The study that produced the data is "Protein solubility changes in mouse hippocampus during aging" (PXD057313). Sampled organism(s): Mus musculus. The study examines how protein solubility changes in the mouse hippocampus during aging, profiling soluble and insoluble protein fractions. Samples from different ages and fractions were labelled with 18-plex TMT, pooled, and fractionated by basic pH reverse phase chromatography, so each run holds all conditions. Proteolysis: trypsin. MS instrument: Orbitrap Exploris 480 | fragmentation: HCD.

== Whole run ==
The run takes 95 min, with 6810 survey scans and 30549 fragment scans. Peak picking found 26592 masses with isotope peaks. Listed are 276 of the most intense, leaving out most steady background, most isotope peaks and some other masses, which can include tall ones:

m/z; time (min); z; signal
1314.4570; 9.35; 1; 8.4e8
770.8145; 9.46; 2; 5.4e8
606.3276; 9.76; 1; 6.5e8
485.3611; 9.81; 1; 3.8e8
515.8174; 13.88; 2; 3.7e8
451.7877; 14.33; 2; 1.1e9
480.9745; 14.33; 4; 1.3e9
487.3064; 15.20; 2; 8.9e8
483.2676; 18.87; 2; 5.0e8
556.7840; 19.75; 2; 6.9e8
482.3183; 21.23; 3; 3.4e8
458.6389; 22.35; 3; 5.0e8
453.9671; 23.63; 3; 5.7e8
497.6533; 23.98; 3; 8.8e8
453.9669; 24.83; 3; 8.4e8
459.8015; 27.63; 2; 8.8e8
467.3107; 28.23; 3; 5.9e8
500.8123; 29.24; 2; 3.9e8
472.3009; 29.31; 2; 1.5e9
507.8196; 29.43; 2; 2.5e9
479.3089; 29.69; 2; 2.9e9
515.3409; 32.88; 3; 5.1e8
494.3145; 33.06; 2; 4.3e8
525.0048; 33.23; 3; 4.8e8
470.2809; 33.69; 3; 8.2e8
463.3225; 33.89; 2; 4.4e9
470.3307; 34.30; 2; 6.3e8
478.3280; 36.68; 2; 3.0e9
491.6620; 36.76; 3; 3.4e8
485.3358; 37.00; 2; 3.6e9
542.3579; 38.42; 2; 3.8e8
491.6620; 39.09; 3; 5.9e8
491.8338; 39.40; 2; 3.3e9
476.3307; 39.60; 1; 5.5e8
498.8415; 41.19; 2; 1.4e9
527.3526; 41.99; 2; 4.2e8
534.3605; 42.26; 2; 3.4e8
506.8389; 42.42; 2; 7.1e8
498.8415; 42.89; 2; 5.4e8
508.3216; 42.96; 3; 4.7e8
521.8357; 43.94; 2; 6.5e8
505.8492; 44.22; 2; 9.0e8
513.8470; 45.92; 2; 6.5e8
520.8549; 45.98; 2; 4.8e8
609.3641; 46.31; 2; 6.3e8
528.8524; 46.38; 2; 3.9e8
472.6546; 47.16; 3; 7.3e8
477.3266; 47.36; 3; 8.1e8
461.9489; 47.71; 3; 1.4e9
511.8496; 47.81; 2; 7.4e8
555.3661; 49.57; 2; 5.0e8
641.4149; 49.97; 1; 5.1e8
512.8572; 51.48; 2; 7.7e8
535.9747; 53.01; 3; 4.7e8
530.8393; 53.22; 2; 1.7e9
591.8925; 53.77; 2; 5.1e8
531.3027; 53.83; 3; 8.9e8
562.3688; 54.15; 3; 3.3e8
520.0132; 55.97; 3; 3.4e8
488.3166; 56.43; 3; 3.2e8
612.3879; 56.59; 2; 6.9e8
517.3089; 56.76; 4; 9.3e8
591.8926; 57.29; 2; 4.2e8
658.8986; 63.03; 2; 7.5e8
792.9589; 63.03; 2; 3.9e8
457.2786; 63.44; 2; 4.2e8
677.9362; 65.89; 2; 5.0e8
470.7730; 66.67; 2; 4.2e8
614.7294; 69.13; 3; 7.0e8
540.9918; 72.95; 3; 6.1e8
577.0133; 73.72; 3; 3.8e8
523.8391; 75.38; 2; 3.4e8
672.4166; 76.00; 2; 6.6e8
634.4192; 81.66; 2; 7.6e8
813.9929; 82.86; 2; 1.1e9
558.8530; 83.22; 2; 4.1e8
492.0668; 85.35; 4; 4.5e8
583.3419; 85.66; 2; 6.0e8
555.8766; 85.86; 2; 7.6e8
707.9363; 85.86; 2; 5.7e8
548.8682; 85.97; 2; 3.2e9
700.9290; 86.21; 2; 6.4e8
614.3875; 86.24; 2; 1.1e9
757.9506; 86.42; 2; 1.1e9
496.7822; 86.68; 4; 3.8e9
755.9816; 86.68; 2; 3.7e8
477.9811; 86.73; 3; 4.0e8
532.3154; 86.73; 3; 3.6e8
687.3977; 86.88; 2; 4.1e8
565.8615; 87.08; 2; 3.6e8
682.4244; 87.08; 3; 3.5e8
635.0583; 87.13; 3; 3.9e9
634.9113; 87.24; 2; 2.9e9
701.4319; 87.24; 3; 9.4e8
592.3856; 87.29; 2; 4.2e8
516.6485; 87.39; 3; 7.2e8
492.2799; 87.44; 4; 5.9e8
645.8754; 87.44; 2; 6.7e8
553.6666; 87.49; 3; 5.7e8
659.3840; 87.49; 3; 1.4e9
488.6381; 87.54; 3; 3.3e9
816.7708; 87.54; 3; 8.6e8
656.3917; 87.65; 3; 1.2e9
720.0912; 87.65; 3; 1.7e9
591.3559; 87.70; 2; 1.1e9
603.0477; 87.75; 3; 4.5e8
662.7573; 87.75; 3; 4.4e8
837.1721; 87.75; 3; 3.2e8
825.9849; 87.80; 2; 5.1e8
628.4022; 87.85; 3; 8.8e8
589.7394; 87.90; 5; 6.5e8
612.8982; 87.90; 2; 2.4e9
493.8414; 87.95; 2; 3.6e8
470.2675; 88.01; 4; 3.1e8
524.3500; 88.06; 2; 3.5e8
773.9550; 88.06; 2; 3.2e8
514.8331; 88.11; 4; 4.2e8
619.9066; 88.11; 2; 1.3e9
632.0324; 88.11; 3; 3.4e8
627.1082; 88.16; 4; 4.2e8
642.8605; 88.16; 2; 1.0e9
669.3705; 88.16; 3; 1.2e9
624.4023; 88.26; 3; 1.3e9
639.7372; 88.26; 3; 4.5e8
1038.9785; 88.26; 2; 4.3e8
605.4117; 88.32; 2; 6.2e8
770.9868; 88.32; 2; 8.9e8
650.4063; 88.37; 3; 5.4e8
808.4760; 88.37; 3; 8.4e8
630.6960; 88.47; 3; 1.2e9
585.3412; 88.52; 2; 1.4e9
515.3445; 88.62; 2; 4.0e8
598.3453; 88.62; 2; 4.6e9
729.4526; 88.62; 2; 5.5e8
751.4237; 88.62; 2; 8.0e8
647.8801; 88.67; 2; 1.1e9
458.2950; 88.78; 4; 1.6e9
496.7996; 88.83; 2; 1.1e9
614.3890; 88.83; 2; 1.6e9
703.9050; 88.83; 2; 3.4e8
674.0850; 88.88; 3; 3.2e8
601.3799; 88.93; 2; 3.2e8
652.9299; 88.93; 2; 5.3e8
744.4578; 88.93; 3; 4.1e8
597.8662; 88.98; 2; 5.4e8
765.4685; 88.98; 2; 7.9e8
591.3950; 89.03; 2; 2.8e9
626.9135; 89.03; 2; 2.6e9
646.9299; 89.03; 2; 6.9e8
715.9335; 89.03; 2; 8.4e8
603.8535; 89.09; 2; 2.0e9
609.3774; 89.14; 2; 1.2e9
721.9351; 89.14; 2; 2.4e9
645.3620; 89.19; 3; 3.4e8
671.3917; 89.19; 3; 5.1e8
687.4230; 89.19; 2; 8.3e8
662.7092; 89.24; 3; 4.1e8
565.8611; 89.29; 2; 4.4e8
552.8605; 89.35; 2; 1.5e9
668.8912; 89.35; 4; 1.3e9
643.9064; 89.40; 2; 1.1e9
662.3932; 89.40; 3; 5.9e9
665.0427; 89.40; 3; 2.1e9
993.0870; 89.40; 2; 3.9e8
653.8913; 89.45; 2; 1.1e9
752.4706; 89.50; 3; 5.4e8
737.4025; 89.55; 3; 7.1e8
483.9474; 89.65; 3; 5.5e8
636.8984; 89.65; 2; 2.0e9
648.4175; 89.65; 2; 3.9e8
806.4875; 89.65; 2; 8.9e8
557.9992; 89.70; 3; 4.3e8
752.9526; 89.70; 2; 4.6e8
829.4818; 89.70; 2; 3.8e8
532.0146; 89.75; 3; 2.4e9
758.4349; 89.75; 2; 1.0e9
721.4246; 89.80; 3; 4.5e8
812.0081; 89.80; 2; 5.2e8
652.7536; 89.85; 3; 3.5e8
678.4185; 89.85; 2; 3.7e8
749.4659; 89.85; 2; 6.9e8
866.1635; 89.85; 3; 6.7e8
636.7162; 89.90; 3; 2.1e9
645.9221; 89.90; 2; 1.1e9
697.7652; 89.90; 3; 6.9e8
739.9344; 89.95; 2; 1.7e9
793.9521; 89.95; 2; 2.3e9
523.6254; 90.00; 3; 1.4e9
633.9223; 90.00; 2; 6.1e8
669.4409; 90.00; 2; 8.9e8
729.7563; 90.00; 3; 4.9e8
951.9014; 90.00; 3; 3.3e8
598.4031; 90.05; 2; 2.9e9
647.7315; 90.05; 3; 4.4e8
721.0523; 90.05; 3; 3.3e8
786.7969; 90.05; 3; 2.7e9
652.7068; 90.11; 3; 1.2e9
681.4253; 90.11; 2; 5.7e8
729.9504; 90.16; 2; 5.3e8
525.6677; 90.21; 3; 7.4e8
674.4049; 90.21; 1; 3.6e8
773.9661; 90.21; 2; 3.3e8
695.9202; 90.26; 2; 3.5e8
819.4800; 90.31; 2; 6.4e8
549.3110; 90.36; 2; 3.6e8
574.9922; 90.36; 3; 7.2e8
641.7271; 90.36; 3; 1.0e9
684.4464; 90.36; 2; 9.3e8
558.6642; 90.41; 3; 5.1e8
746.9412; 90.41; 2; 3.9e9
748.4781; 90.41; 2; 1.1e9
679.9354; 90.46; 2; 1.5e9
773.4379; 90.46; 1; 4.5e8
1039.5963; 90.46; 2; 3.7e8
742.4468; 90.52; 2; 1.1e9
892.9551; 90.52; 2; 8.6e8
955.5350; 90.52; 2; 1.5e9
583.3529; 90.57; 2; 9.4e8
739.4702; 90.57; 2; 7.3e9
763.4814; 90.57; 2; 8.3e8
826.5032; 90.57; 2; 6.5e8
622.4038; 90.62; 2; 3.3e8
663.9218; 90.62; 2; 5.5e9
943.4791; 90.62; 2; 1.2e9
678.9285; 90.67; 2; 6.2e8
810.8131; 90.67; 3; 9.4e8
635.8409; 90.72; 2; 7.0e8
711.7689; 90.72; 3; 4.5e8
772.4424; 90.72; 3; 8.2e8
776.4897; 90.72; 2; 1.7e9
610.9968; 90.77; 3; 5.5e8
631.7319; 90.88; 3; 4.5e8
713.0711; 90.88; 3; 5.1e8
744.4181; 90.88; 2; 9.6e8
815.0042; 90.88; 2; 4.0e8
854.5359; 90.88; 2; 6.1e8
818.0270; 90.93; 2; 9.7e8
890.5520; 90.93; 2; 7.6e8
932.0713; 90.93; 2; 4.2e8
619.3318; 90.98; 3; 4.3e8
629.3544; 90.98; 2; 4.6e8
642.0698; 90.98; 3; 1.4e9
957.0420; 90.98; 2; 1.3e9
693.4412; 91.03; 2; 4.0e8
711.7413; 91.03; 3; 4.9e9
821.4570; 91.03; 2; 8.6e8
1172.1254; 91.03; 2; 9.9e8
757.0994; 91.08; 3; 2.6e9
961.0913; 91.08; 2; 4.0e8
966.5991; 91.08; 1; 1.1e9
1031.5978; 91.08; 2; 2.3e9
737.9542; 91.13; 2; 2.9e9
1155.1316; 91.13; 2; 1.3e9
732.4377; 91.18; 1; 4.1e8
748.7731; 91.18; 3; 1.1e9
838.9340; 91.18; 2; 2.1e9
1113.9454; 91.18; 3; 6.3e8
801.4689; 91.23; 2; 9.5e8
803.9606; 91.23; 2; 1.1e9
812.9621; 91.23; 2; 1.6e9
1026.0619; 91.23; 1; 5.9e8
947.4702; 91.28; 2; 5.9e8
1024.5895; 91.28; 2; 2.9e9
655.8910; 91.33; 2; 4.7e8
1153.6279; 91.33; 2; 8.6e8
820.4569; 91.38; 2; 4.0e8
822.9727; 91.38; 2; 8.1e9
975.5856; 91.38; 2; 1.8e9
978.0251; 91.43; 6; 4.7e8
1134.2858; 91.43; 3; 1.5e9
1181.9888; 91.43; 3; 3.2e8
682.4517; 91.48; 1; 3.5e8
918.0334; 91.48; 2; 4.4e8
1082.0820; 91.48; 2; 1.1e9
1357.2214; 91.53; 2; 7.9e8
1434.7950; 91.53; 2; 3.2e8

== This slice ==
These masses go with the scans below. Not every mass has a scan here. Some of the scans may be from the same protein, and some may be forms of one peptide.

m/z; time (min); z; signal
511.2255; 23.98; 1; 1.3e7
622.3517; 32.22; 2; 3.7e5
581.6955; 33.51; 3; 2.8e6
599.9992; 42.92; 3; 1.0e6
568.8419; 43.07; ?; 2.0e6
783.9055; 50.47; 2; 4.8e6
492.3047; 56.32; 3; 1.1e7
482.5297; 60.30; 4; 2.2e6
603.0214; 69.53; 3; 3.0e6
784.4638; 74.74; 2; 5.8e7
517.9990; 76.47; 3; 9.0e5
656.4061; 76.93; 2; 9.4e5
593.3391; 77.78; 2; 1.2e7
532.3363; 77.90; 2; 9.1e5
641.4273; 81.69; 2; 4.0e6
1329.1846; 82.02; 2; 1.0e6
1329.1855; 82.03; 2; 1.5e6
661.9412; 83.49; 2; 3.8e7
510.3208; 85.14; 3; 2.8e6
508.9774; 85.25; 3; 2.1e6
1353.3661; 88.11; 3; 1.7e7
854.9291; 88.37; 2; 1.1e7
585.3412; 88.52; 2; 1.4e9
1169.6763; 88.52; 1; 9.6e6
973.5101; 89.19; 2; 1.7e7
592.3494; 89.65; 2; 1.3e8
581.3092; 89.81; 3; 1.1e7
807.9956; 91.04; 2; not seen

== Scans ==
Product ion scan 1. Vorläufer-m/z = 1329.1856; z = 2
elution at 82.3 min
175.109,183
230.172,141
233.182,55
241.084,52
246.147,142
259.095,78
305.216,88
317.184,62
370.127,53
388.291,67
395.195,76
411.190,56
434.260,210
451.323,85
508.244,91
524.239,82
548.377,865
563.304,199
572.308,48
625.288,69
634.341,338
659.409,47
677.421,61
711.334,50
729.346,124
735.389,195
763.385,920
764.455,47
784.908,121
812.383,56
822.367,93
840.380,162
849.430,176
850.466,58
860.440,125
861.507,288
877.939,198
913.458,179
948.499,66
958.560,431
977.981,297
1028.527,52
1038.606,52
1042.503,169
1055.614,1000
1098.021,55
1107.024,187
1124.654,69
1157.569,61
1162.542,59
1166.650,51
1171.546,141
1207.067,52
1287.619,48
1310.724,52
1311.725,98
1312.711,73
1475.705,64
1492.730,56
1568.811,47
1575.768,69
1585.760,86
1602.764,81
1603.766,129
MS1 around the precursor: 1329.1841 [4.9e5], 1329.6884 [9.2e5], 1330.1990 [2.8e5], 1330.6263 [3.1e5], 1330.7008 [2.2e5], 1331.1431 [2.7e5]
First choice: [TMTpro]-EEAEPPAEETSQPPPSEPK[TMTpro] (prob. 99%)
Protein: Hypoxia up-regulated protein 1 (Hyou1, Q9JKR6)
Peak assignments: int(EE-H2O) (241.084), int(EE) (259.095), intact tag (305.216), int(AEPP) (395.195), int(PPSE) (411.190), b1 (434.260), y1 (451.323), int(PPPSE) (508.244), int(PPAEE) (524.239), y2 (548.377), b2 (563.304), int(PPAEET) (625.288), b3 (634.341), y3-H2O (659.409), y3 (677.421), a4 (735.389), b4 (763.385), y4 (764.455), b5 (860.440), y5 (861.507), y6 (958.560), b7 (1028.527), y7 (1055.614), b8 (1157.569), y8-NH3 (1166.650), b12 (1602.764), b12 iso1 (1603.766)

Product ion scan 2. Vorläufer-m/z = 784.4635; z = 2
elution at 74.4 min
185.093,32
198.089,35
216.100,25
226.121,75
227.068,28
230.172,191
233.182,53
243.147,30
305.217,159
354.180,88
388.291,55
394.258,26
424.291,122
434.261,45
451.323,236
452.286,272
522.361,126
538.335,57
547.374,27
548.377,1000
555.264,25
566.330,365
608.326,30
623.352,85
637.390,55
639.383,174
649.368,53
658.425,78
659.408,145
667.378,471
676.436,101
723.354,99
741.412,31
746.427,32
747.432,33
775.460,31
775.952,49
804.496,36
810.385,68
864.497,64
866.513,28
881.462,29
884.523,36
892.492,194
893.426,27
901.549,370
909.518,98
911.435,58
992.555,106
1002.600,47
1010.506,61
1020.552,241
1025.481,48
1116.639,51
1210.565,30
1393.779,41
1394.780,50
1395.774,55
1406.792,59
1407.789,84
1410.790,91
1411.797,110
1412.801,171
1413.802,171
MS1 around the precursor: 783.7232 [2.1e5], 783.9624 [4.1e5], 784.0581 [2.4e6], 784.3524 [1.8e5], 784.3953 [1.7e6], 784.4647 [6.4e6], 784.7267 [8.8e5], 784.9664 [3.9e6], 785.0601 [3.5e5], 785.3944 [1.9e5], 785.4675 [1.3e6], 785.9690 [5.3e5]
First choice: [TMTpro]-FNTPQQPK[TMTpro] (prob. 99%)
Protein: Obg-like ATPase 1 (Ola1, Q9CZ30)
Peak assignments: int(NT-H2O) (198.089), int(NT) (216.100), int(PQ) (226.121), intact tag (305.217), int(PQQ) (354.180), a1 (424.291), y1 (451.323), b1 (452.286), a2 (538.335), y2 (548.377), b2 (566.330), a3 (639.383), b3-H2O (649.368), y3-H2O (658.425), y3-NH3 (659.408), b3 (667.378), y3 (676.436), b4-H2O (746.427), parent-H2O^2 (775.460), parent-NH3^2 (775.952), y4 (804.496), a5 (864.497), y5-NH3 (884.523), b5 (892.492), y5 (901.549), a6 (992.555), y6 (1002.600), b6 (1020.552), y7 (1116.639)
Likely also present: [TMTpro]-ESSDSTNTTIEDEDAK[TMTpro] (3+, m/z 784.06): y2 (522.361), b3 (608.326), y3 (637.390), b4 (723.354), b5 (810.385), y5 (881.462), b6 (911.435), y6 (1010.506), b7 (1025.481)

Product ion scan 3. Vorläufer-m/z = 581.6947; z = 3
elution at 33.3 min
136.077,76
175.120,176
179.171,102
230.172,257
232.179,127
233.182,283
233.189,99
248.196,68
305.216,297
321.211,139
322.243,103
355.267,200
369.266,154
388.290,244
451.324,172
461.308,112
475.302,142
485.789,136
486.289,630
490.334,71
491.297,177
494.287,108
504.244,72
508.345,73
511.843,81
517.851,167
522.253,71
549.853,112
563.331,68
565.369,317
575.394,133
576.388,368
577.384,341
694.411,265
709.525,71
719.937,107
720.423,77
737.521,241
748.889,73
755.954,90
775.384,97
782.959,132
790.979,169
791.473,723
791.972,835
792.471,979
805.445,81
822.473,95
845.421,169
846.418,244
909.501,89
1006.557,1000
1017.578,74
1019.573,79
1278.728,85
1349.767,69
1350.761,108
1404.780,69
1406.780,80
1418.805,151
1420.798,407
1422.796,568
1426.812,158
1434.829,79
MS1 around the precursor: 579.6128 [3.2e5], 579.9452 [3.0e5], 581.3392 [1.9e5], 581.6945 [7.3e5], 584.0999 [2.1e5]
First choice: [TMTpro]-K[TMTpro]PSQEGGK[TMTpro] (prob. 99%)
Protein: Nucleolar transcription factor 1 (Ubtf, P25976)
Peak assignments: intact tag (305.216), b1^2 (369.266), y1 (451.324), b3^2 (461.308), y2-H2O (490.334), y2 (508.345), y3 (565.369), y4 (694.411), a1 (709.525), b1 (737.521), y5-NH3 (805.445), y5 (822.473), y6 (909.501), y7 (1006.557)

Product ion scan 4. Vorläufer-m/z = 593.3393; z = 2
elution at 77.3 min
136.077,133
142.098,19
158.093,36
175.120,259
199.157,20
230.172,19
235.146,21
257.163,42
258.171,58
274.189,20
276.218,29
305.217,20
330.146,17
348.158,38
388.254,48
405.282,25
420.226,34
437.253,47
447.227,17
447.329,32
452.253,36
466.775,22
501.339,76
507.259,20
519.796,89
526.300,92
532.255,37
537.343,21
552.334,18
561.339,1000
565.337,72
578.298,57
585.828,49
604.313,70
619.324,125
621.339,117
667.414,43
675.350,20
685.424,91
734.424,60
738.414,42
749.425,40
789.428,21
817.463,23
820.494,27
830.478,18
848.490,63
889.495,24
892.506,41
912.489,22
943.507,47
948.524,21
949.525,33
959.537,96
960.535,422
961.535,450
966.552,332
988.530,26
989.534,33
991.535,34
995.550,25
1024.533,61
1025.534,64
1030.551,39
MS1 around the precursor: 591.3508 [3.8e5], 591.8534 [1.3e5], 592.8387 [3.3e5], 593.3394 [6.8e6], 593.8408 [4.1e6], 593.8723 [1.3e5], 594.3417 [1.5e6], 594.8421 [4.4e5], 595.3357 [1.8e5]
First choice: [TMTpro]-M[Oxidation]LPSYVR (prob. 99%)
Protein: Hexokinase-1 (Hk1, P17710)
Peak assignments: immonium Y (136.077), y1-NH3 (158.093), y1 (175.120), y2-NH3 (257.163), y2 (274.189), intact tag (305.217), int(PSY-H2O) (330.146), int(PSY) (348.158), y3-NH3 (420.226), y3 (437.253), int(PSYV) (447.227), b1 (452.253), b2-CH4SO (501.339), y4-NH3 (507.259), a2 (537.343), parent-CH4SO^2 (561.339), b2 (565.337), y5-NH3 (604.313), y5 (621.339), b4-CH4SO (685.424), y6 (734.424), b4 (749.425), b5-CH4SO (848.490), b5 (912.489)

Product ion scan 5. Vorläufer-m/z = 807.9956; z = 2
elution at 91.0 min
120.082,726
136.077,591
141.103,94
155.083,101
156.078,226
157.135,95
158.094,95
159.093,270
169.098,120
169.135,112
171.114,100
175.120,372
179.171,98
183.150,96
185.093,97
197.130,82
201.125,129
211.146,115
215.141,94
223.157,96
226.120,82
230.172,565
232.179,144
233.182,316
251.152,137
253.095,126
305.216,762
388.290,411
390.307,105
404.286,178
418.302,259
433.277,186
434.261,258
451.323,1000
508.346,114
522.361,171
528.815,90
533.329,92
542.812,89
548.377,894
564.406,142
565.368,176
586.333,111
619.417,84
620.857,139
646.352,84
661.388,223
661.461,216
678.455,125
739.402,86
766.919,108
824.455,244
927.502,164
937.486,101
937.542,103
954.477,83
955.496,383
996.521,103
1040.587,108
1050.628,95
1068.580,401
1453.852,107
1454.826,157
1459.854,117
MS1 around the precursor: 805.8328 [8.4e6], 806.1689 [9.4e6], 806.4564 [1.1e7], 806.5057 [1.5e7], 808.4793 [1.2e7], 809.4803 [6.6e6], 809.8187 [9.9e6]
First choice: [TMTpro]-EVQYLLNK[TMTpro] (prob. 99%)
Protein: Hypoxia up-regulated protein 1 (Hyou1, Q9JKR6)
Peak assignments: immonium Y (136.077), intact tag (305.216), b1 (434.261), y1 (451.323), b2 (533.329), y2 (565.368), b3 (661.388), y3 (678.455), b4 (824.455), b5 (937.542), b6 (1050.628)

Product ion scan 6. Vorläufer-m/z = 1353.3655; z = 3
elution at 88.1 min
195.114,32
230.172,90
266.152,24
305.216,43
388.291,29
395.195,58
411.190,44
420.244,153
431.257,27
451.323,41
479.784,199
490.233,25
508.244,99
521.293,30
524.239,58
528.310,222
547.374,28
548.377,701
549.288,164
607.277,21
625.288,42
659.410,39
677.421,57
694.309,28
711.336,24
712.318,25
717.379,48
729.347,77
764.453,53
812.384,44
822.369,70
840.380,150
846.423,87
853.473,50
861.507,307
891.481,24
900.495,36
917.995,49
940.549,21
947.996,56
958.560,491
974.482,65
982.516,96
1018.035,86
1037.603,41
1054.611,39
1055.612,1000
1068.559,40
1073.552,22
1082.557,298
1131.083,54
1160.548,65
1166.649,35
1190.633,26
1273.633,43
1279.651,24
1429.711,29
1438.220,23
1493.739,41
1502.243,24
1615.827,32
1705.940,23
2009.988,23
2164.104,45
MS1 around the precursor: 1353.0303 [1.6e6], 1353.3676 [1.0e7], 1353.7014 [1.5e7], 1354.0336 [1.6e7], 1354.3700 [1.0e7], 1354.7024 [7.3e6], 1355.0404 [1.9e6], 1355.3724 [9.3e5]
Compared with scan 1, this peptide measures about 1400.72 Da heavier. Shared peaks include that scan's y1, y2, y3, y4, y5, y6 and y7. Shifted by that mass: scan 1's b4 to 2164.104 (b14 here).
First choice: [TMTpro]-DEPAEQGELK[TMTpro]EEAEPPAEETSQPPPSEPK[TMTpro] (prob. 99%)
Protein: Hypoxia up-regulated protein 1 (Hyou1, Q9JKR6)
Peak assignments: int(PP) (195.114), int(PPA) (266.152), intact tag (305.216), int(AEPP) (395.195), int(PPSE) (411.190), b1 (420.244), y5^2 (431.257), y1 (451.323), y6^2 (479.784), int(PPPSE) (508.244), a2 (521.293), int(PPAEE) (524.239), y7^2 (528.310), y2 (548.377), b2 (549.288), int(PPAEET) (625.288), y3-H2O (659.410), y3 (677.421), b4 (717.379), y4 (764.453), b5 (846.423), b10^2 (853.473), y5 (861.507), b11^2 (917.995), y6-H2O (940.549), y15^2 (947.996), y6 (958.560), b6 (974.482), b12^2 (982.516), b13^2 (1018.035), y7-H2O (1037.603), y7 (1055.612), b14-H2O^2 (1073.552), b14^2 (1082.557), b15^2 (1131.083), b8 (1160.548), y8-NH3 (1166.649), b9 (1273.633), b18^2 (1279.651), b21-NH3^2 (1429.711), b21^2 (1438.220), b22-NH3^2 (1493.739), b22^2 (1502.243), b10 (1705.940), b14 (2164.104)

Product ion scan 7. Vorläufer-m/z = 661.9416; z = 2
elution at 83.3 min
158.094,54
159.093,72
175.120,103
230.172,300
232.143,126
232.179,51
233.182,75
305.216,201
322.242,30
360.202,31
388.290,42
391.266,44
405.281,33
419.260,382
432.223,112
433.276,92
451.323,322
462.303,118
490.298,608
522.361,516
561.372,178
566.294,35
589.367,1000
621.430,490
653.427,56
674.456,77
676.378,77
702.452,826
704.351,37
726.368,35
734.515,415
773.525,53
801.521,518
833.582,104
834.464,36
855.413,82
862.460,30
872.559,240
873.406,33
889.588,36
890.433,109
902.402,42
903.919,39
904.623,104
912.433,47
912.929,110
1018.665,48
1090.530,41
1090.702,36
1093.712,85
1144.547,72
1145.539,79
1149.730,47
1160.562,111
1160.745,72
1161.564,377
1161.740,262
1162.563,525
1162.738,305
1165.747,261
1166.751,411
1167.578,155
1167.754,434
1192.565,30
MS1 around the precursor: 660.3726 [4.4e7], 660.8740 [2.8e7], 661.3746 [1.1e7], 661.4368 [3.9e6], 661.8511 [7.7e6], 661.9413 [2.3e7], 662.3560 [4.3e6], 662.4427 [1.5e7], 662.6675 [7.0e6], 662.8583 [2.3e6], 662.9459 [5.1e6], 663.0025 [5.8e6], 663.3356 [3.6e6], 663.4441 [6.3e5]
First choice: [TMTpro]-NAVIVAK[TMTpro] (prob. 99%)
Protein: Phosphoribosyl pyrophosphate synthase-associated protein 1 (Prpsap1, Q9D0M1) (or a close relative)
Peak assignments: intact tag (305.216), a1 (391.266), b1 (419.260), y1 (451.323), a2 (462.303), b2 (490.298), y2 (522.361), a3 (561.372), b3 (589.367), y3 (621.430), parent-NH3^2 (653.427), a4 (674.456), b4 (702.452), y4 (734.515), a5 (773.525), b5 (801.521), y5 (833.582), b6 (872.559), y6 (904.623)

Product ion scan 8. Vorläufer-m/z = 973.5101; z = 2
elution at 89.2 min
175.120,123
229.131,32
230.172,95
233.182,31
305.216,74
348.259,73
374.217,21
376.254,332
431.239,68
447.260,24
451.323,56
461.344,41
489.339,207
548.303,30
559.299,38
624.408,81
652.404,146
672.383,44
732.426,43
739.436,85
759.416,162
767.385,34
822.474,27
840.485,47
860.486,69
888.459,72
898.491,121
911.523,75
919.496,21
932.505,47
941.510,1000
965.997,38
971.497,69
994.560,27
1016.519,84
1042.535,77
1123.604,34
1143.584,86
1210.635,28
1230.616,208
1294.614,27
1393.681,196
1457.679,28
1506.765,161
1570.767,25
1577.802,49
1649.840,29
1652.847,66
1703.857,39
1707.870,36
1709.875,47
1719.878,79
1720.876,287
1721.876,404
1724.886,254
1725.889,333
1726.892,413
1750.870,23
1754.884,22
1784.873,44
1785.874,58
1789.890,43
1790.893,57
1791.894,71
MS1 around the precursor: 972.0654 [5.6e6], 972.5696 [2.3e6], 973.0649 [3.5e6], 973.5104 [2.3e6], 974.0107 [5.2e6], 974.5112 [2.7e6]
First choice: [TMTpro]-ALYSTAM[Oxidation]ESIQGGAAR (prob. 99%)
Protein: Phosphatidylinositol 4-phosphate 5-kinase type-1 gamma (Pip5k1c, O70161)
Peak assignments: y1 (175.120), y2-NH3 (229.131), intact tag (305.216), a1 (348.259), y4 (374.217), b1 (376.254), y5 (431.239), a2 (461.344), b2 (489.339), y6 (559.299), a3 (624.408), b3 (652.404), y7 (672.383), b4 (739.436), y8 (759.416), b5-H2O (822.474), b5 (840.485), y9 (888.459), b6 (911.523), parent-CH4SO^2 (941.510), y10-CH4SO (971.497), b7-CH4SO (994.560), y11-CH4SO (1042.535), b8-CH4SO (1123.604), y12-CH4SO (1143.584), b9-CH4SO (1210.635), y13-CH4SO (1230.616), y13 (1294.614), y14-CH4SO (1393.681), y14 (1457.679), y15-CH4SO (1506.765), y15 (1570.767), b15-NH3 (1754.884)

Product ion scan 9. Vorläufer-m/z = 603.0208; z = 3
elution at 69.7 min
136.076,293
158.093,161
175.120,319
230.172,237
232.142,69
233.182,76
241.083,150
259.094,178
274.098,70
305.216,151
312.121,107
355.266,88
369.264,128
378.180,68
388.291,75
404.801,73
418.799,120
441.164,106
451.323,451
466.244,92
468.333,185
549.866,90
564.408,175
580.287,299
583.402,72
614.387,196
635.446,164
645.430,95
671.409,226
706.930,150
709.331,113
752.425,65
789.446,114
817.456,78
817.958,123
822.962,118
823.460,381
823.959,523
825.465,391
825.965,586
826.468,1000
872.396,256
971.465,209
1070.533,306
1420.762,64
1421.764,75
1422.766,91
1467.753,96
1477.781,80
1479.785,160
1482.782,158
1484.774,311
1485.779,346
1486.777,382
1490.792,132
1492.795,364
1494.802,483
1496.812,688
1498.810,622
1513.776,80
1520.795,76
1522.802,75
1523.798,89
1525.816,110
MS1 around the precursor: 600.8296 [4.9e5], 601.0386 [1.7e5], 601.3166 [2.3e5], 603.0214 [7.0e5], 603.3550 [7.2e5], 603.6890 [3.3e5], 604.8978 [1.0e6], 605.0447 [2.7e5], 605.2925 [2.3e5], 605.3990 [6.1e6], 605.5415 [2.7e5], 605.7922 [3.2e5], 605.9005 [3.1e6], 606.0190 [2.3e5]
First choice: [TMTpro]-K[TMTpro]VVYENAYGR (prob. 99%)
Protein: Thioredoxin reductase 1, cytoplasmic (Txnrd1, Q9JMH6)
Peak assignments: immonium Y (136.076), y1-NH3 (158.093), y1 (175.120), y2 (232.142), intact tag (305.216), b1^2 (369.264), y3-NH3 (378.180), b2^2 (418.799), y4 (466.244), b3^2 (468.333), b4^2 (549.866), y5 (580.287), b5^2 (614.387), b6^2 (671.409), b7^2 (706.930), y6 (709.331), y7 (872.396), y8 (971.465), y9 (1070.533)

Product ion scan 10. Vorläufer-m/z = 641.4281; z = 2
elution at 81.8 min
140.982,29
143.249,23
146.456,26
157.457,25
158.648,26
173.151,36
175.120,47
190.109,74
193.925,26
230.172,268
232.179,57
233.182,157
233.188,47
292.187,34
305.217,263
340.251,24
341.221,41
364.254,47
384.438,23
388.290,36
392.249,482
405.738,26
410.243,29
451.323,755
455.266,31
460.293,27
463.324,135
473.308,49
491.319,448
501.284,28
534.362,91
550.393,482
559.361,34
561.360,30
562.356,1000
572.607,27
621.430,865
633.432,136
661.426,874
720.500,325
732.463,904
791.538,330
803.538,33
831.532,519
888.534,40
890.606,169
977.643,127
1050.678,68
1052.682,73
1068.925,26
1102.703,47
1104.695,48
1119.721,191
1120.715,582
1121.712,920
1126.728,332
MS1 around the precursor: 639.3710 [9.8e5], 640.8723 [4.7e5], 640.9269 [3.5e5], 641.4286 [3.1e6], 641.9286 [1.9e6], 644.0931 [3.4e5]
First choice: [TMTpro]-SVAVAVK[TMTpro] (prob. 99%)
Protein: Calmin (Clmn, Q8C5W0)
Peak assignments: intact tag (305.217), int(VAVA) (341.221), a1 (364.254), b1 (392.249), y1 (451.323), a2 (463.324), b2-H2O (473.308), b2 (491.319), a3 (534.362), y2 (550.393), b3 (562.356), y3 (621.430), a4 (633.432), b4 (661.426), y4 (720.500), b5 (732.463), y5 (791.538), a6 (803.538), b6 (831.532), y6 (890.606)

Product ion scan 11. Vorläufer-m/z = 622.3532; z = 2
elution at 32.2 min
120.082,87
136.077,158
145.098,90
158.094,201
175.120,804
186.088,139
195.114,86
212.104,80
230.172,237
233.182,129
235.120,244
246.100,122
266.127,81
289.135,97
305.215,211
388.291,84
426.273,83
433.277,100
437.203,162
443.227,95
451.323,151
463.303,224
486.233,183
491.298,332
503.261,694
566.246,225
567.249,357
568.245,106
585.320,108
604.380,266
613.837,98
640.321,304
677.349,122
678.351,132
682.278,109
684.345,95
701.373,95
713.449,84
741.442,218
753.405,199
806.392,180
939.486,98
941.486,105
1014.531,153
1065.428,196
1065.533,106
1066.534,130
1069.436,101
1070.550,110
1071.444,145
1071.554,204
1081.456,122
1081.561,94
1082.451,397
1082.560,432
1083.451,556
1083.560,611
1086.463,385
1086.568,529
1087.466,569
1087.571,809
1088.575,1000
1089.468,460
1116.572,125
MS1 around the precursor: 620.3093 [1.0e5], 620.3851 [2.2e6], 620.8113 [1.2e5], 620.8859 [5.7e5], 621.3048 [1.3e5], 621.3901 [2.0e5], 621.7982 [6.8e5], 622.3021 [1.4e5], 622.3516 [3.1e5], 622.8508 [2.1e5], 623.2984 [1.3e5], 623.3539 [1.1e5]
First choice: [TMTpro]-WIHPSSGR (prob. 95%)
Protein: Adenylate kinase 4, mitochondrial (Ak4, Q9WUR9)
Peak assignments: y1-NH3 (158.094), y1 (175.120), intact tag (305.215), a1 (463.303), y5-NH3 (486.233), b1 (491.298), y5 (503.261), b2 (604.380), parent-NH3^2 (613.837), y6 (640.321), a3 (713.449), b3 (741.442), y7 (753.405)

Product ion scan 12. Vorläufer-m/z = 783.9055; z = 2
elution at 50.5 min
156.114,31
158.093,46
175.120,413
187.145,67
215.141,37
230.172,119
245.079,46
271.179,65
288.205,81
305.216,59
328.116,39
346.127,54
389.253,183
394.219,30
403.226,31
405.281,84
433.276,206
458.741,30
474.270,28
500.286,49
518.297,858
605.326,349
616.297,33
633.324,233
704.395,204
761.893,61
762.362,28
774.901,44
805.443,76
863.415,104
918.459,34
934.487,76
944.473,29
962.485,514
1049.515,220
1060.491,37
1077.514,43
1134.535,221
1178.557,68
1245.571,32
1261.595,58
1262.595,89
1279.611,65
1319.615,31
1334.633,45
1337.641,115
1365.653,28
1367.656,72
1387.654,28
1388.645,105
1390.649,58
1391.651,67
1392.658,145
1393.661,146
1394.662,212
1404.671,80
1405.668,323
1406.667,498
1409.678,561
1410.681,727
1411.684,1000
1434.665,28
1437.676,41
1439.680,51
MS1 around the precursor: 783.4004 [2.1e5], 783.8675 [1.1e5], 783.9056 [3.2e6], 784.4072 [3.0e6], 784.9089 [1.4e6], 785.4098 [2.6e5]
First choice: [TMTpro]-QGDVTEDETIR (prob. 99%)
Protein: Vacuolar protein-sorting-associated protein 36 (Vps36, Q91XD6)
Peak assignments: y1-NH3 (158.093), y1 (175.120), int(TI-CO) (187.145), int(TI) (215.141), int(ED) (245.079), y2-NH3 (271.179), y2 (288.205), intact tag (305.216), int(TED-H2O) (328.116), int(TED) (346.127), y3 (389.253), a1 (405.281), b1 (433.276), y4-H2O (500.286), y4 (518.297), b3 (605.326), y5-NH3 (616.297), y5 (633.324), b4 (704.395), y6 (762.362), parent-H2O^2 (774.901), b5 (805.443), y7 (863.415), b6 (934.487), y8-H2O (944.473), y8 (962.485), b7 (1049.515), y9-NH3 (1060.491), y9 (1077.514), y10 (1134.535), b8 (1178.557), b9-H2O (1261.595), b9-H2O iso1 (1262.595), b9 (1279.611)

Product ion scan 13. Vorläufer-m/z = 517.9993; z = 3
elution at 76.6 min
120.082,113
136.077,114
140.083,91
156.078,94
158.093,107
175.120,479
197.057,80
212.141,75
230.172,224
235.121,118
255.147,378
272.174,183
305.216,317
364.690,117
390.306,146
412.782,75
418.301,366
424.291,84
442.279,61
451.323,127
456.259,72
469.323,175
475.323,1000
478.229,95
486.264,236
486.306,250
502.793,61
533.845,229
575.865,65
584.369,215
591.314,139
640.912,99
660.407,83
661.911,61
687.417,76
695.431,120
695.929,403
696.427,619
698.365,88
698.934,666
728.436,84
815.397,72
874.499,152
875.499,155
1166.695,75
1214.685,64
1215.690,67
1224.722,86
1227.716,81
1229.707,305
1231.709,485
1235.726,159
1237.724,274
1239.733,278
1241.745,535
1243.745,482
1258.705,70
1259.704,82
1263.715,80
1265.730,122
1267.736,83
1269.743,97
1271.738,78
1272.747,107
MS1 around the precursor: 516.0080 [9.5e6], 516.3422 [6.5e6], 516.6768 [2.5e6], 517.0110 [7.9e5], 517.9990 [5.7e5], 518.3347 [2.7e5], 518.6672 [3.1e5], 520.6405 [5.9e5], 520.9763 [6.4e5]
First choice: [TMTpro]-SK[TMTpro]LETLPR (prob. 99%)
Protein: GRIP and coiled-coil domain-containing protein 2 (Gcc2, Q8CHG3)
Peak assignments: y1-NH3 (158.093), y1 (175.120), y2-NH3 (255.147), y2 (272.174), intact tag (305.216), b2^2 (412.782), b3^2 (469.323), y4 (486.306), b4^2 (533.845), b5^2 (584.369), b6^2 (640.912), y6 (728.436)

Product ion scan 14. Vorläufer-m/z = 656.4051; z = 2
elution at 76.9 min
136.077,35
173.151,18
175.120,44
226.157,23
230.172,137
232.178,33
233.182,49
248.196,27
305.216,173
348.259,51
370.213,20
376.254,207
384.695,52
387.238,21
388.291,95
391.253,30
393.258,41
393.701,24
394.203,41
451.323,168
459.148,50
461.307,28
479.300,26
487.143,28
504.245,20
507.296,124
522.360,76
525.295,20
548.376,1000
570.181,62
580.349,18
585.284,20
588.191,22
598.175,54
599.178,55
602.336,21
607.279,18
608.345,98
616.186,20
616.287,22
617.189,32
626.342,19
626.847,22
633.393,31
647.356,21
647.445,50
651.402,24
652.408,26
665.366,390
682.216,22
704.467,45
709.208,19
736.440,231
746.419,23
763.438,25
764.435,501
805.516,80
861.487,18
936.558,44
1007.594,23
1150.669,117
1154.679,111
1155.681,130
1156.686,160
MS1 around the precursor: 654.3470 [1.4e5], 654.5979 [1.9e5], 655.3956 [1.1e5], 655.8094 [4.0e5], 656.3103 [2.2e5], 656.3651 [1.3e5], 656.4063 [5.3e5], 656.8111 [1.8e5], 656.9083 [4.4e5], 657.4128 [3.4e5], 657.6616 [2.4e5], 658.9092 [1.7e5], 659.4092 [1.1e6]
First choice: [TMTpro]-AMTGVPK[TMTpro] (prob. 99%)
Protein: Coiled-coil domain-containing protein 22 (Ccdc22, Q9JIG7)
Peak assignments: intact tag (305.216), a1 (348.259), b1 (376.254), y1 (451.323), a2 (479.300), b2 (507.296), y2 (548.376), a3 (580.349), b3 (608.345), b4-H2O (647.356), y3 (647.445), b4 (665.366), y4 (704.467), a5 (736.440), b5-H2O (746.419), b5 (764.435), y5 (805.516), b6 (861.487), y6 (936.558)

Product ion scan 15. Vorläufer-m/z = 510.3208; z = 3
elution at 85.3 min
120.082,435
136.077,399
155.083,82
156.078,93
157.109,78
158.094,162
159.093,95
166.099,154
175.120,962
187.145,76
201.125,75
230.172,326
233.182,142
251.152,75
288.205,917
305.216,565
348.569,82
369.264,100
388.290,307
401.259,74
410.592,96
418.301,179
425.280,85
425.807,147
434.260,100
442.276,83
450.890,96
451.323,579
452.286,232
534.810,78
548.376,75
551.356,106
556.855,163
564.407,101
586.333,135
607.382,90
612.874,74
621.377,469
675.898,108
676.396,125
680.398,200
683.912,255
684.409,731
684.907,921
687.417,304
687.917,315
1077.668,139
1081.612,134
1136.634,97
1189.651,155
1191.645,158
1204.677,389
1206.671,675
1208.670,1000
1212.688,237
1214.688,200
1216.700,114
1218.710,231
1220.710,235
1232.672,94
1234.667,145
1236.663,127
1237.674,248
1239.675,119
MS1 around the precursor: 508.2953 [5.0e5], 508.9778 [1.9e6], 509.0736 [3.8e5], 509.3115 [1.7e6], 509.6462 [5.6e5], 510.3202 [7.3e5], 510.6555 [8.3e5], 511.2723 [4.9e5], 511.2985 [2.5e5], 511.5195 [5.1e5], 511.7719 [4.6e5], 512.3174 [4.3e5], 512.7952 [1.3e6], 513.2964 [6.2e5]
First choice: [TMTpro]-FVEK[TMTpro]EIR (prob. 99%)
Protein: V-type proton ATPase 116 kDa subunit a 1 (Atp6v0a1, Q9Z1G4)
Peak assignments: immonium F (120.082), y1-H2O (157.109), y1-NH3 (158.094), y1 (175.120), y2 (288.205), intact tag (305.216), y4^2 (425.280), b1 (452.286), b2 (551.356), b4^2 (556.855), b5^2 (621.377), b3 (680.398), y6 (1077.668)

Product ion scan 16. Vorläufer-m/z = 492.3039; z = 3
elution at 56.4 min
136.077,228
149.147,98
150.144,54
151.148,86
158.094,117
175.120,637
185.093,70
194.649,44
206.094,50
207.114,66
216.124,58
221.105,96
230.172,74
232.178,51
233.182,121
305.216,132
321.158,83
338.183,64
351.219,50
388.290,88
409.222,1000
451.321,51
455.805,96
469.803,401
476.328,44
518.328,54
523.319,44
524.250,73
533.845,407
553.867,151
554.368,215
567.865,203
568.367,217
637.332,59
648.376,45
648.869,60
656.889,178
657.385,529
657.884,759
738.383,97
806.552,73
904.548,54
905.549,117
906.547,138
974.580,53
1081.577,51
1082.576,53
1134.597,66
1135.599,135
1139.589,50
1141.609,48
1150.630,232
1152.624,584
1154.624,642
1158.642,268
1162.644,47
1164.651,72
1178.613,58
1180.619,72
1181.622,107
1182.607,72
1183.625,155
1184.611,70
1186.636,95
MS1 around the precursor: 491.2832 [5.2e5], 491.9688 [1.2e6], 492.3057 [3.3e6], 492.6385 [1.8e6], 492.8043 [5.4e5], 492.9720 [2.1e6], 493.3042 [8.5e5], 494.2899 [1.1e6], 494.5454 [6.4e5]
First choice: [TMTpro]-K[TMTpro]TLDAYR (prob. 99%)
Protein: Plakophilin-4 (Pkp4, Q68FH0)
Peak assignments: immonium Y (136.077), y1-NH3 (158.094), y1 (175.120), intact tag (305.216), y2-NH3 (321.158), y2 (338.183), y3 (409.222), b3^2 (476.328), y4 (524.250), b4^2 (533.845), y5 (637.332), y6 (738.383)

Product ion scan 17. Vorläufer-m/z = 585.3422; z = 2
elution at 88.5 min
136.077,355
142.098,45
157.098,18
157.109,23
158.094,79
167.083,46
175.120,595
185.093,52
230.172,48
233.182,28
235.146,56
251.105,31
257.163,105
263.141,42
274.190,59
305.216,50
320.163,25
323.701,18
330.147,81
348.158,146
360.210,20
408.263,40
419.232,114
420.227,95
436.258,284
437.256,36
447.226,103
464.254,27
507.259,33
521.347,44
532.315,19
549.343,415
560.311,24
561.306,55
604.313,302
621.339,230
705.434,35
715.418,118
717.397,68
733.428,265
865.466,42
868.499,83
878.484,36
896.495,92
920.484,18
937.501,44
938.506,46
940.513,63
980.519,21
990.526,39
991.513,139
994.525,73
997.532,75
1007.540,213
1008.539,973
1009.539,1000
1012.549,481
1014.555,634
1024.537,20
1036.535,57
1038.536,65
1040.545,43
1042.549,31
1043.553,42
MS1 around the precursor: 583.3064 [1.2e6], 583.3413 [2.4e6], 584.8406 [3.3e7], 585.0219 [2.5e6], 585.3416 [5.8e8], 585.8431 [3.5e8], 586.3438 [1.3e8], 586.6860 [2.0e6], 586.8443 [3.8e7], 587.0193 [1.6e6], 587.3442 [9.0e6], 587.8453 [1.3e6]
Compared with scan 4, the neutral mass is about 15.99 Da lighter. Recurring here: scan 4's y1, y2, y3 and y5. Shifted by that mass: scan 4's b1 to 436.258, b2 to 549.343, b4 to 733.428, b5 to 896.495.
First choice: [TMTpro]-MLPSYVR (prob. 99%)
Protein: Hexokinase-1 (Hk1, P17710)
Peak assignments: immonium Y (136.077), y1-H2O (157.109), y1-NH3 (158.094), y1 (175.120), y2-NH3 (257.163), y2 (274.190), intact tag (305.216), int(PSY-H2O) (330.147), int(PSY) (348.158), a1 (408.263), y3-NH3 (420.227), b1 (436.258), y3 (437.256), int(PSYV) (447.226), y4-NH3 (507.259), a2 (521.347), b2 (549.343), y5-NH3 (604.313), y5 (621.339), a4 (705.434), b4-H2O (715.418), y6-NH3 (717.397), b4 (733.428), a5 (868.499), b5-H2O (878.484), b5 (896.495)

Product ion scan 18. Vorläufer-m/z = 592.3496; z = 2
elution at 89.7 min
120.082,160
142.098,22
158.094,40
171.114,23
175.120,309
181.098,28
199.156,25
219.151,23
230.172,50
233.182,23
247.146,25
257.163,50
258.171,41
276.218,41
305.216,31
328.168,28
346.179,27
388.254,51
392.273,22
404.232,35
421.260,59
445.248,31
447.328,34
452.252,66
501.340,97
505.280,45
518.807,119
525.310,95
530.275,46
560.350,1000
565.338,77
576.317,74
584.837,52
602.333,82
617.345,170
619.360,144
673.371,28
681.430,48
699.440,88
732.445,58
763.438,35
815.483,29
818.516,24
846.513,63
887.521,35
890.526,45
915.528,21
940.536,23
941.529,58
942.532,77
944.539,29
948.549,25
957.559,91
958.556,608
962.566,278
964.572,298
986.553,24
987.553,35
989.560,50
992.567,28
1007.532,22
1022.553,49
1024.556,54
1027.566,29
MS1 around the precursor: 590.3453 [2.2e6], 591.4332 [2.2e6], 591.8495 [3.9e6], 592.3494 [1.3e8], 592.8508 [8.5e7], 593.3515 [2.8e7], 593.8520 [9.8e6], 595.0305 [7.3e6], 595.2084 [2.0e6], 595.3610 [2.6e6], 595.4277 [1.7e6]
First choice: [TMTpro]-M[Oxidation]LPTFVR (prob. 95%)
Protein: Hexokinase-1 (Hk1, P17710) (or a close relative)
Peak assignments: immonium F (120.082), y1-NH3 (158.094), y1 (175.120), y2-NH3 (257.163), intact tag (305.216), int(PTF-H2O) (328.168), int(PTF) (346.179), y3-NH3 (404.232), y3 (421.260), int(PTFV) (445.248), b1 (452.252), b2-CH4SO (501.340), y4-NH3 (505.280), parent-CH4SO^2 (560.350), b2 (565.338), y5-NH3 (602.333), y5 (619.360), b4-CH4SO (699.440), y6 (732.445), b4 (763.438), b5-CH4SO (846.513)

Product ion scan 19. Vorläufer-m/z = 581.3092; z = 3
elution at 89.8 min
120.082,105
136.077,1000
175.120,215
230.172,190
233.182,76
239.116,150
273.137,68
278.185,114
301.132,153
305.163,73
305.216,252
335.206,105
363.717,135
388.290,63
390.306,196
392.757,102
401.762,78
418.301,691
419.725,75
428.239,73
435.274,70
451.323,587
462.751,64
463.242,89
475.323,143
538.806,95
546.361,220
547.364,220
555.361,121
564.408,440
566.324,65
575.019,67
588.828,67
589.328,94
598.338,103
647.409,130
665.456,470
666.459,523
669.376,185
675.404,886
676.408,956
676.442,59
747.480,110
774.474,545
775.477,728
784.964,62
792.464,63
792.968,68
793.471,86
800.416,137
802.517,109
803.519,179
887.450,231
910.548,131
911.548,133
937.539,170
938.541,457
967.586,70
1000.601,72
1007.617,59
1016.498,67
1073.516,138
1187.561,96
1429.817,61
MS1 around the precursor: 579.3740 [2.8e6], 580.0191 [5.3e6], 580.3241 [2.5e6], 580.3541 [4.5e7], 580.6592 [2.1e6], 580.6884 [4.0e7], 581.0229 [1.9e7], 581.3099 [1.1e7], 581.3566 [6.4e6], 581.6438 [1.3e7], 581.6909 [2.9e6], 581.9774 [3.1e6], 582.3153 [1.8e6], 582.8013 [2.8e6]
First choice: [TMTpro]-IHNGESMAYLFR (prob. 99%)
Protein: Phosphoribosyl pyrophosphate synthase-associated protein 1 (Prpsap1, Q9D0M1)
Peak assignments: immonium F (120.082), immonium Y (136.077), y1 (175.120), b2^2 (278.185), y2-NH3 (305.163), intact tag (305.216), b3^2 (335.206), b4^2 (363.717), a1 (390.306), b1 (418.301), b5-NH3^2 (419.725), b5^2 (428.239), y3 (435.274), b6-H2O^2 (462.751), b6-NH3^2 (463.242), b2 (555.361), y4 (598.338), y5 (669.376), y6 (800.416), y7 (887.450), y8 (1016.498), y9 (1073.516), y10 (1187.561)
Likely also present: [TMTpro]-LGAEVYHTLK[TMTpro] (3+, m/z 580.35): y1 (451.323), b2 (475.323), b3 (546.361), y2 (564.408), y3 (665.456), b4 (675.404), b5 (774.474), y4 (802.517), b6 (937.539)

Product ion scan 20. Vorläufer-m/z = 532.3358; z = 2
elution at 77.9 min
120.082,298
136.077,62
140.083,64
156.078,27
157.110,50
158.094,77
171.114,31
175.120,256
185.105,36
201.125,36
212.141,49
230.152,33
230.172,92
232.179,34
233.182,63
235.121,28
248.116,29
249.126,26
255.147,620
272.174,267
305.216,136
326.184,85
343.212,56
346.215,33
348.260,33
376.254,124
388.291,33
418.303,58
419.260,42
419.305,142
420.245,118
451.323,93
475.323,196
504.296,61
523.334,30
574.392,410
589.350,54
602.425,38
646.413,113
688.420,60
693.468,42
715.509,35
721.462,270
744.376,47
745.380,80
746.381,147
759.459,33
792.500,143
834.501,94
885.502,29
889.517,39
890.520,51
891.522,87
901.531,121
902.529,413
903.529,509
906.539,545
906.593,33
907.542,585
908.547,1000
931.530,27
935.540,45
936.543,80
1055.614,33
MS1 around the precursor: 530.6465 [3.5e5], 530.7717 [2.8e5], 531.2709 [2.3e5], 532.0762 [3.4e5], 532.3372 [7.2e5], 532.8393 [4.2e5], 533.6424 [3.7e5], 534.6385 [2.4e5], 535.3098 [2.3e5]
First choice: [TMTpro]-AVVFAPR (prob. 99%)
Protein: Calmodulin-lysine N-methyltransferase (Camkmt, Q3U2J5)
Peak assignments: immonium F (120.082), y1-H2O (157.110), y1-NH3 (158.094), y1 (175.120), y2-NH3 (255.147), y2 (272.174), intact tag (305.216), y3-NH3 (326.184), y3 (343.212), int(VVF) (346.215), a1 (348.260), b1 (376.254), b2 (475.323), parent-H2O^2 (523.334), b3 (574.392), y5 (589.350), y6 (688.420), a4 (693.468), b4 (721.462), b5 (792.500)

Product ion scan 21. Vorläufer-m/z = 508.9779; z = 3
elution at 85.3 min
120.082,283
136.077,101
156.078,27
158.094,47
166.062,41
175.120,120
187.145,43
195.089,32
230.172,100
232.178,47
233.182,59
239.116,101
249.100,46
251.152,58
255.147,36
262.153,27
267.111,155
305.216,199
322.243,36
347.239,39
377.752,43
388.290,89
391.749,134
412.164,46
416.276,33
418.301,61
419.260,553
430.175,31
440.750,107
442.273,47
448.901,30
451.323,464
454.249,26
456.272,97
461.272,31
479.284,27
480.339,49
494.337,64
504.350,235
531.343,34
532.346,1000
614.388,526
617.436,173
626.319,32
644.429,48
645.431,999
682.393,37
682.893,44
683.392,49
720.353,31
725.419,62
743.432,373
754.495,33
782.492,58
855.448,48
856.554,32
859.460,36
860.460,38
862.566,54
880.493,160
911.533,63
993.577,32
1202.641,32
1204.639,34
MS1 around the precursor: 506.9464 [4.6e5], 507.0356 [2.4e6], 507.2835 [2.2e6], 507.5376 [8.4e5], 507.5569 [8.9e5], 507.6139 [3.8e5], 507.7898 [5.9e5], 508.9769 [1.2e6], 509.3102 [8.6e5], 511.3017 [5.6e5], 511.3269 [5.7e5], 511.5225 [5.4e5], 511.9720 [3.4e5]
First choice: [TMTpro]-NLLHEYK[TMTpro] (prob. 99%)
Protein: Calmin (Clmn, Q8C5W0)
Peak assignments: immonium Y (136.077), int(HE-CO) (239.116), int(HE-H2O) (249.100), int(LH) (251.152), int(HE) (267.111), intact tag (305.216), b4^2 (391.749), int(HEY-H2O) (412.164), b1 (419.260), int(HEY) (430.175), y4^2 (440.750), y1 (451.323), b5^2 (456.272), a2 (504.350), b2 (532.346), y2 (614.388), a3 (617.436), b3 (645.431), y3-H2O (725.419), y3 (743.432), a4 (754.495), b4 (782.492), y4 (880.493), b5 (911.533), y5 (993.577)

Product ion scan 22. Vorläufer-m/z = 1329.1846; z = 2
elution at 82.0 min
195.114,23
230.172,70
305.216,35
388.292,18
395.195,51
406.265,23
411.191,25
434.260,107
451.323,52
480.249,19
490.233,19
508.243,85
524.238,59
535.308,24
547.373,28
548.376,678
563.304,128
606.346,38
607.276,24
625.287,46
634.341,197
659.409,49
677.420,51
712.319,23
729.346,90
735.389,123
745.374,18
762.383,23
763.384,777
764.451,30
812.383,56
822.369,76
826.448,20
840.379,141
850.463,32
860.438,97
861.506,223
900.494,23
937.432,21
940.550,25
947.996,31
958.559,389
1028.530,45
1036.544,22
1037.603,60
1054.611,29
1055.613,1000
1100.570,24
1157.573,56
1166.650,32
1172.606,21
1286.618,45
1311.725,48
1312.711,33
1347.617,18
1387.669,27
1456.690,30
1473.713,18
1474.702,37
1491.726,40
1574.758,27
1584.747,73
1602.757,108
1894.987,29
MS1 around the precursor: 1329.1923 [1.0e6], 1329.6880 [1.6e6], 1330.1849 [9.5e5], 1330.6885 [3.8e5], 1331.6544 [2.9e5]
The same precursor as scan 1 and at about the same time. The peaks in common include scan 1's b12, y1, y2, y3, y4, y5, y6 and y7.
First choice: [TMTpro]-EEAEPPAEETSQPPPSEPK[TMTpro] (prob. 99%)
Protein: Hypoxia up-regulated protein 1 (Hyou1, Q9JKR6)
Peak assignments: int(PP) (195.114), intact tag (305.216), int(AEPP) (395.195), a1 (406.265), int(PPSE) (411.191), b1 (434.260), y1 (451.323), int(PPPSE) (508.243), int(PPAEE) (524.238), a2 (535.308), y2 (548.376), b2 (563.304), a3 (606.346), int(PPAEET) (625.287), b3 (634.341), y3-H2O (659.409), y3 (677.420), a4 (735.389), b4-H2O (745.374), b4 (763.384), y4 (764.451), b5 (860.438), y5 (861.506), y6-H2O (940.550), y15^2 (947.996), y6 (958.559), b7 (1028.530), y7-H2O (1037.603), y7 (1055.613), b8 (1157.573), y8-NH3 (1166.650), b9 (1286.618), b10 (1387.669), b11-H2O (1456.690), b11 (1474.702), a12 (1574.758), b12-H2O (1584.747), b12 (1602.757), y15 (1894.987)

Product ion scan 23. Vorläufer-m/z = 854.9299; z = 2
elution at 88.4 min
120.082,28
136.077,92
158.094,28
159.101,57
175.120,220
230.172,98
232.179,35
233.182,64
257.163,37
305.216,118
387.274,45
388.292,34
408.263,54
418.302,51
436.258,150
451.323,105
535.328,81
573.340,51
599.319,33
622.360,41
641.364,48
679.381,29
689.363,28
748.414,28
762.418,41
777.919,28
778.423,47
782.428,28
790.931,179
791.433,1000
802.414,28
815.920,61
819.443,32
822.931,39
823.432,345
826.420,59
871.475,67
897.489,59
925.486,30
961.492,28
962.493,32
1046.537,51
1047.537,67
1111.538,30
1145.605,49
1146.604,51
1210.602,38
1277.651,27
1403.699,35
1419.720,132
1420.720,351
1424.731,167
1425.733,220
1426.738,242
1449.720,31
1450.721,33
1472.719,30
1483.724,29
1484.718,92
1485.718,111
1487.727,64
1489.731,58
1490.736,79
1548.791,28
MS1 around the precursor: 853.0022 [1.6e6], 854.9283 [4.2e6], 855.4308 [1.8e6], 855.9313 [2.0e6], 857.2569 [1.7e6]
First choice: [TMTpro]-MVSGM[Oxidation]YM[Oxidation]GELVR (prob. 99%)
Protein: Hexokinase-1 (Hk1, P17710)
Peak assignments: immonium Y (136.077), y1-NH3 (158.094), y1 (175.120), y2-NH3 (257.163), intact tag (305.216), y3 (387.274), a1 (408.263), b1 (436.258), b2 (535.328), y5 (573.340), b3 (622.360), b4 (679.381), b5-CH4SO (762.418), y7-CH4SO (819.443), parent-CH4SO^2 (822.931), b5 (826.420), b6-CH4SO (925.486)

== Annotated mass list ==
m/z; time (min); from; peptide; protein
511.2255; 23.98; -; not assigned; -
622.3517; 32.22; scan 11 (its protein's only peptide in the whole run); [TMTpro]-WIHPSSGR; Ak4 (rests on one peptide)
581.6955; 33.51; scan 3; [TMTpro]-K[TMTpro]PSQEGGK[TMTpro]; Ubtf
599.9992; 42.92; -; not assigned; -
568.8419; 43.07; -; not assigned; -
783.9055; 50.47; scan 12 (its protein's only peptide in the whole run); [TMTpro]-QGDVTEDETIR; Vps36 (rests on one peptide)
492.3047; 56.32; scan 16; [TMTpro]-K[TMTpro]TLDAYR; Pkp4
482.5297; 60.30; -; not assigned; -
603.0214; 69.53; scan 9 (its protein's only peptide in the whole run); [TMTpro]-K[TMTpro]VVYENAYGR; Txnrd1 (rests on one peptide)
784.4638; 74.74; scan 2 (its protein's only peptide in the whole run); [TMTpro]-FNTPQQPK[TMTpro]; Ola1 (rests on one peptide)
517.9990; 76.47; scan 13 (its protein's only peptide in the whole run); [TMTpro]-SK[TMTpro]LETLPR; Gcc2 (rests on one peptide)
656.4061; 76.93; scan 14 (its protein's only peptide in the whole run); [TMTpro]-AMTGVPK[TMTpro]; Ccdc22 (rests on one peptide)
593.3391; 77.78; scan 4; [TMTpro]-M[Oxidation]LPSYVR; Hk1
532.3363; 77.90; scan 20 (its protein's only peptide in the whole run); [TMTpro]-AVVFAPR; Camkmt (rests on one peptide)
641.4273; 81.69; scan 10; [TMTpro]-SVAVAVK[TMTpro]; Clmn
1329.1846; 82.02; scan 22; [TMTpro]-EEAEPPAEETSQPPPSEPK[TMTpro]; Hyou1
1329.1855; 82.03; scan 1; [TMTpro]-EEAEPPAEETSQPPPSEPK[TMTpro]; Hyou1
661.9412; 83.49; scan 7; [TMTpro]-NAVIVAK[TMTpro]; Prpsap1 (or a close relative)
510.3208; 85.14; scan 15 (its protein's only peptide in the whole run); [TMTpro]-FVEK[TMTpro]EIR; Atp6v0a1 (rests on one peptide)
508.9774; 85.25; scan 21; [TMTpro]-NLLHEYK[TMTpro]; Clmn
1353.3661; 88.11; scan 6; [TMTpro]-DEPAEQGELK[TMTpro]EEAEPPAEETSQPPPSEPK[TMTpro]; Hyou1
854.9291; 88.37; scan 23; [TMTpro]-MVSGM[Oxidation]YM[Oxidation]GELVR; Hk1
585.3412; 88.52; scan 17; [TMTpro]-MLPSYVR; Hk1
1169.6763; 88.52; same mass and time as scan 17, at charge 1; [TMTpro]-MLPSYVR; Hk1
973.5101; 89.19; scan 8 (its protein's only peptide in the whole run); [TMTpro]-ALYSTAM[Oxidation]ESIQGGAAR; Pip5k1c (rests on one peptide)
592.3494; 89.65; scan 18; [TMTpro]-M[Oxidation]LPTFVR; Hk1 (or a close relative)
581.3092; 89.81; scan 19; [TMTpro]-IHNGESMAYLFR; Prpsap1
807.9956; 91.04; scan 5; [TMTpro]-EVQYLLNK[TMTpro]; Hyou1

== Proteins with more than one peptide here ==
- Scans 1, 5, 6 and 22: 3 peptides of Hypoxia up-regulated protein 1 (Hyou1, Q9JKR6). These scans cover residues 614-642 and 901-908 of its 999 residues.
- Scans 4, 17, 18 and 23: 3 peptides of Hexokinase-1 (Hk1, P17710). These scans cover residues 119-125, 352-363 and 567-573 of its 974 residues. 1 of the peptides could also come from a close relative.
- Scans 7 and 19: 2 peptides of Phosphoribosyl pyrophosphate synthase-associated protein 1 (Prpsap1, Q9D0M1). These scans cover residues 170-176 and 339-350 of its 356 residues. 1 of the peptides could also come from a close relative.
- Scans 10 and 21: 2 peptides of Calmin (Clmn, Q8C5W0). These scans cover residues 79-85 and 178-184 of its 1052 residues.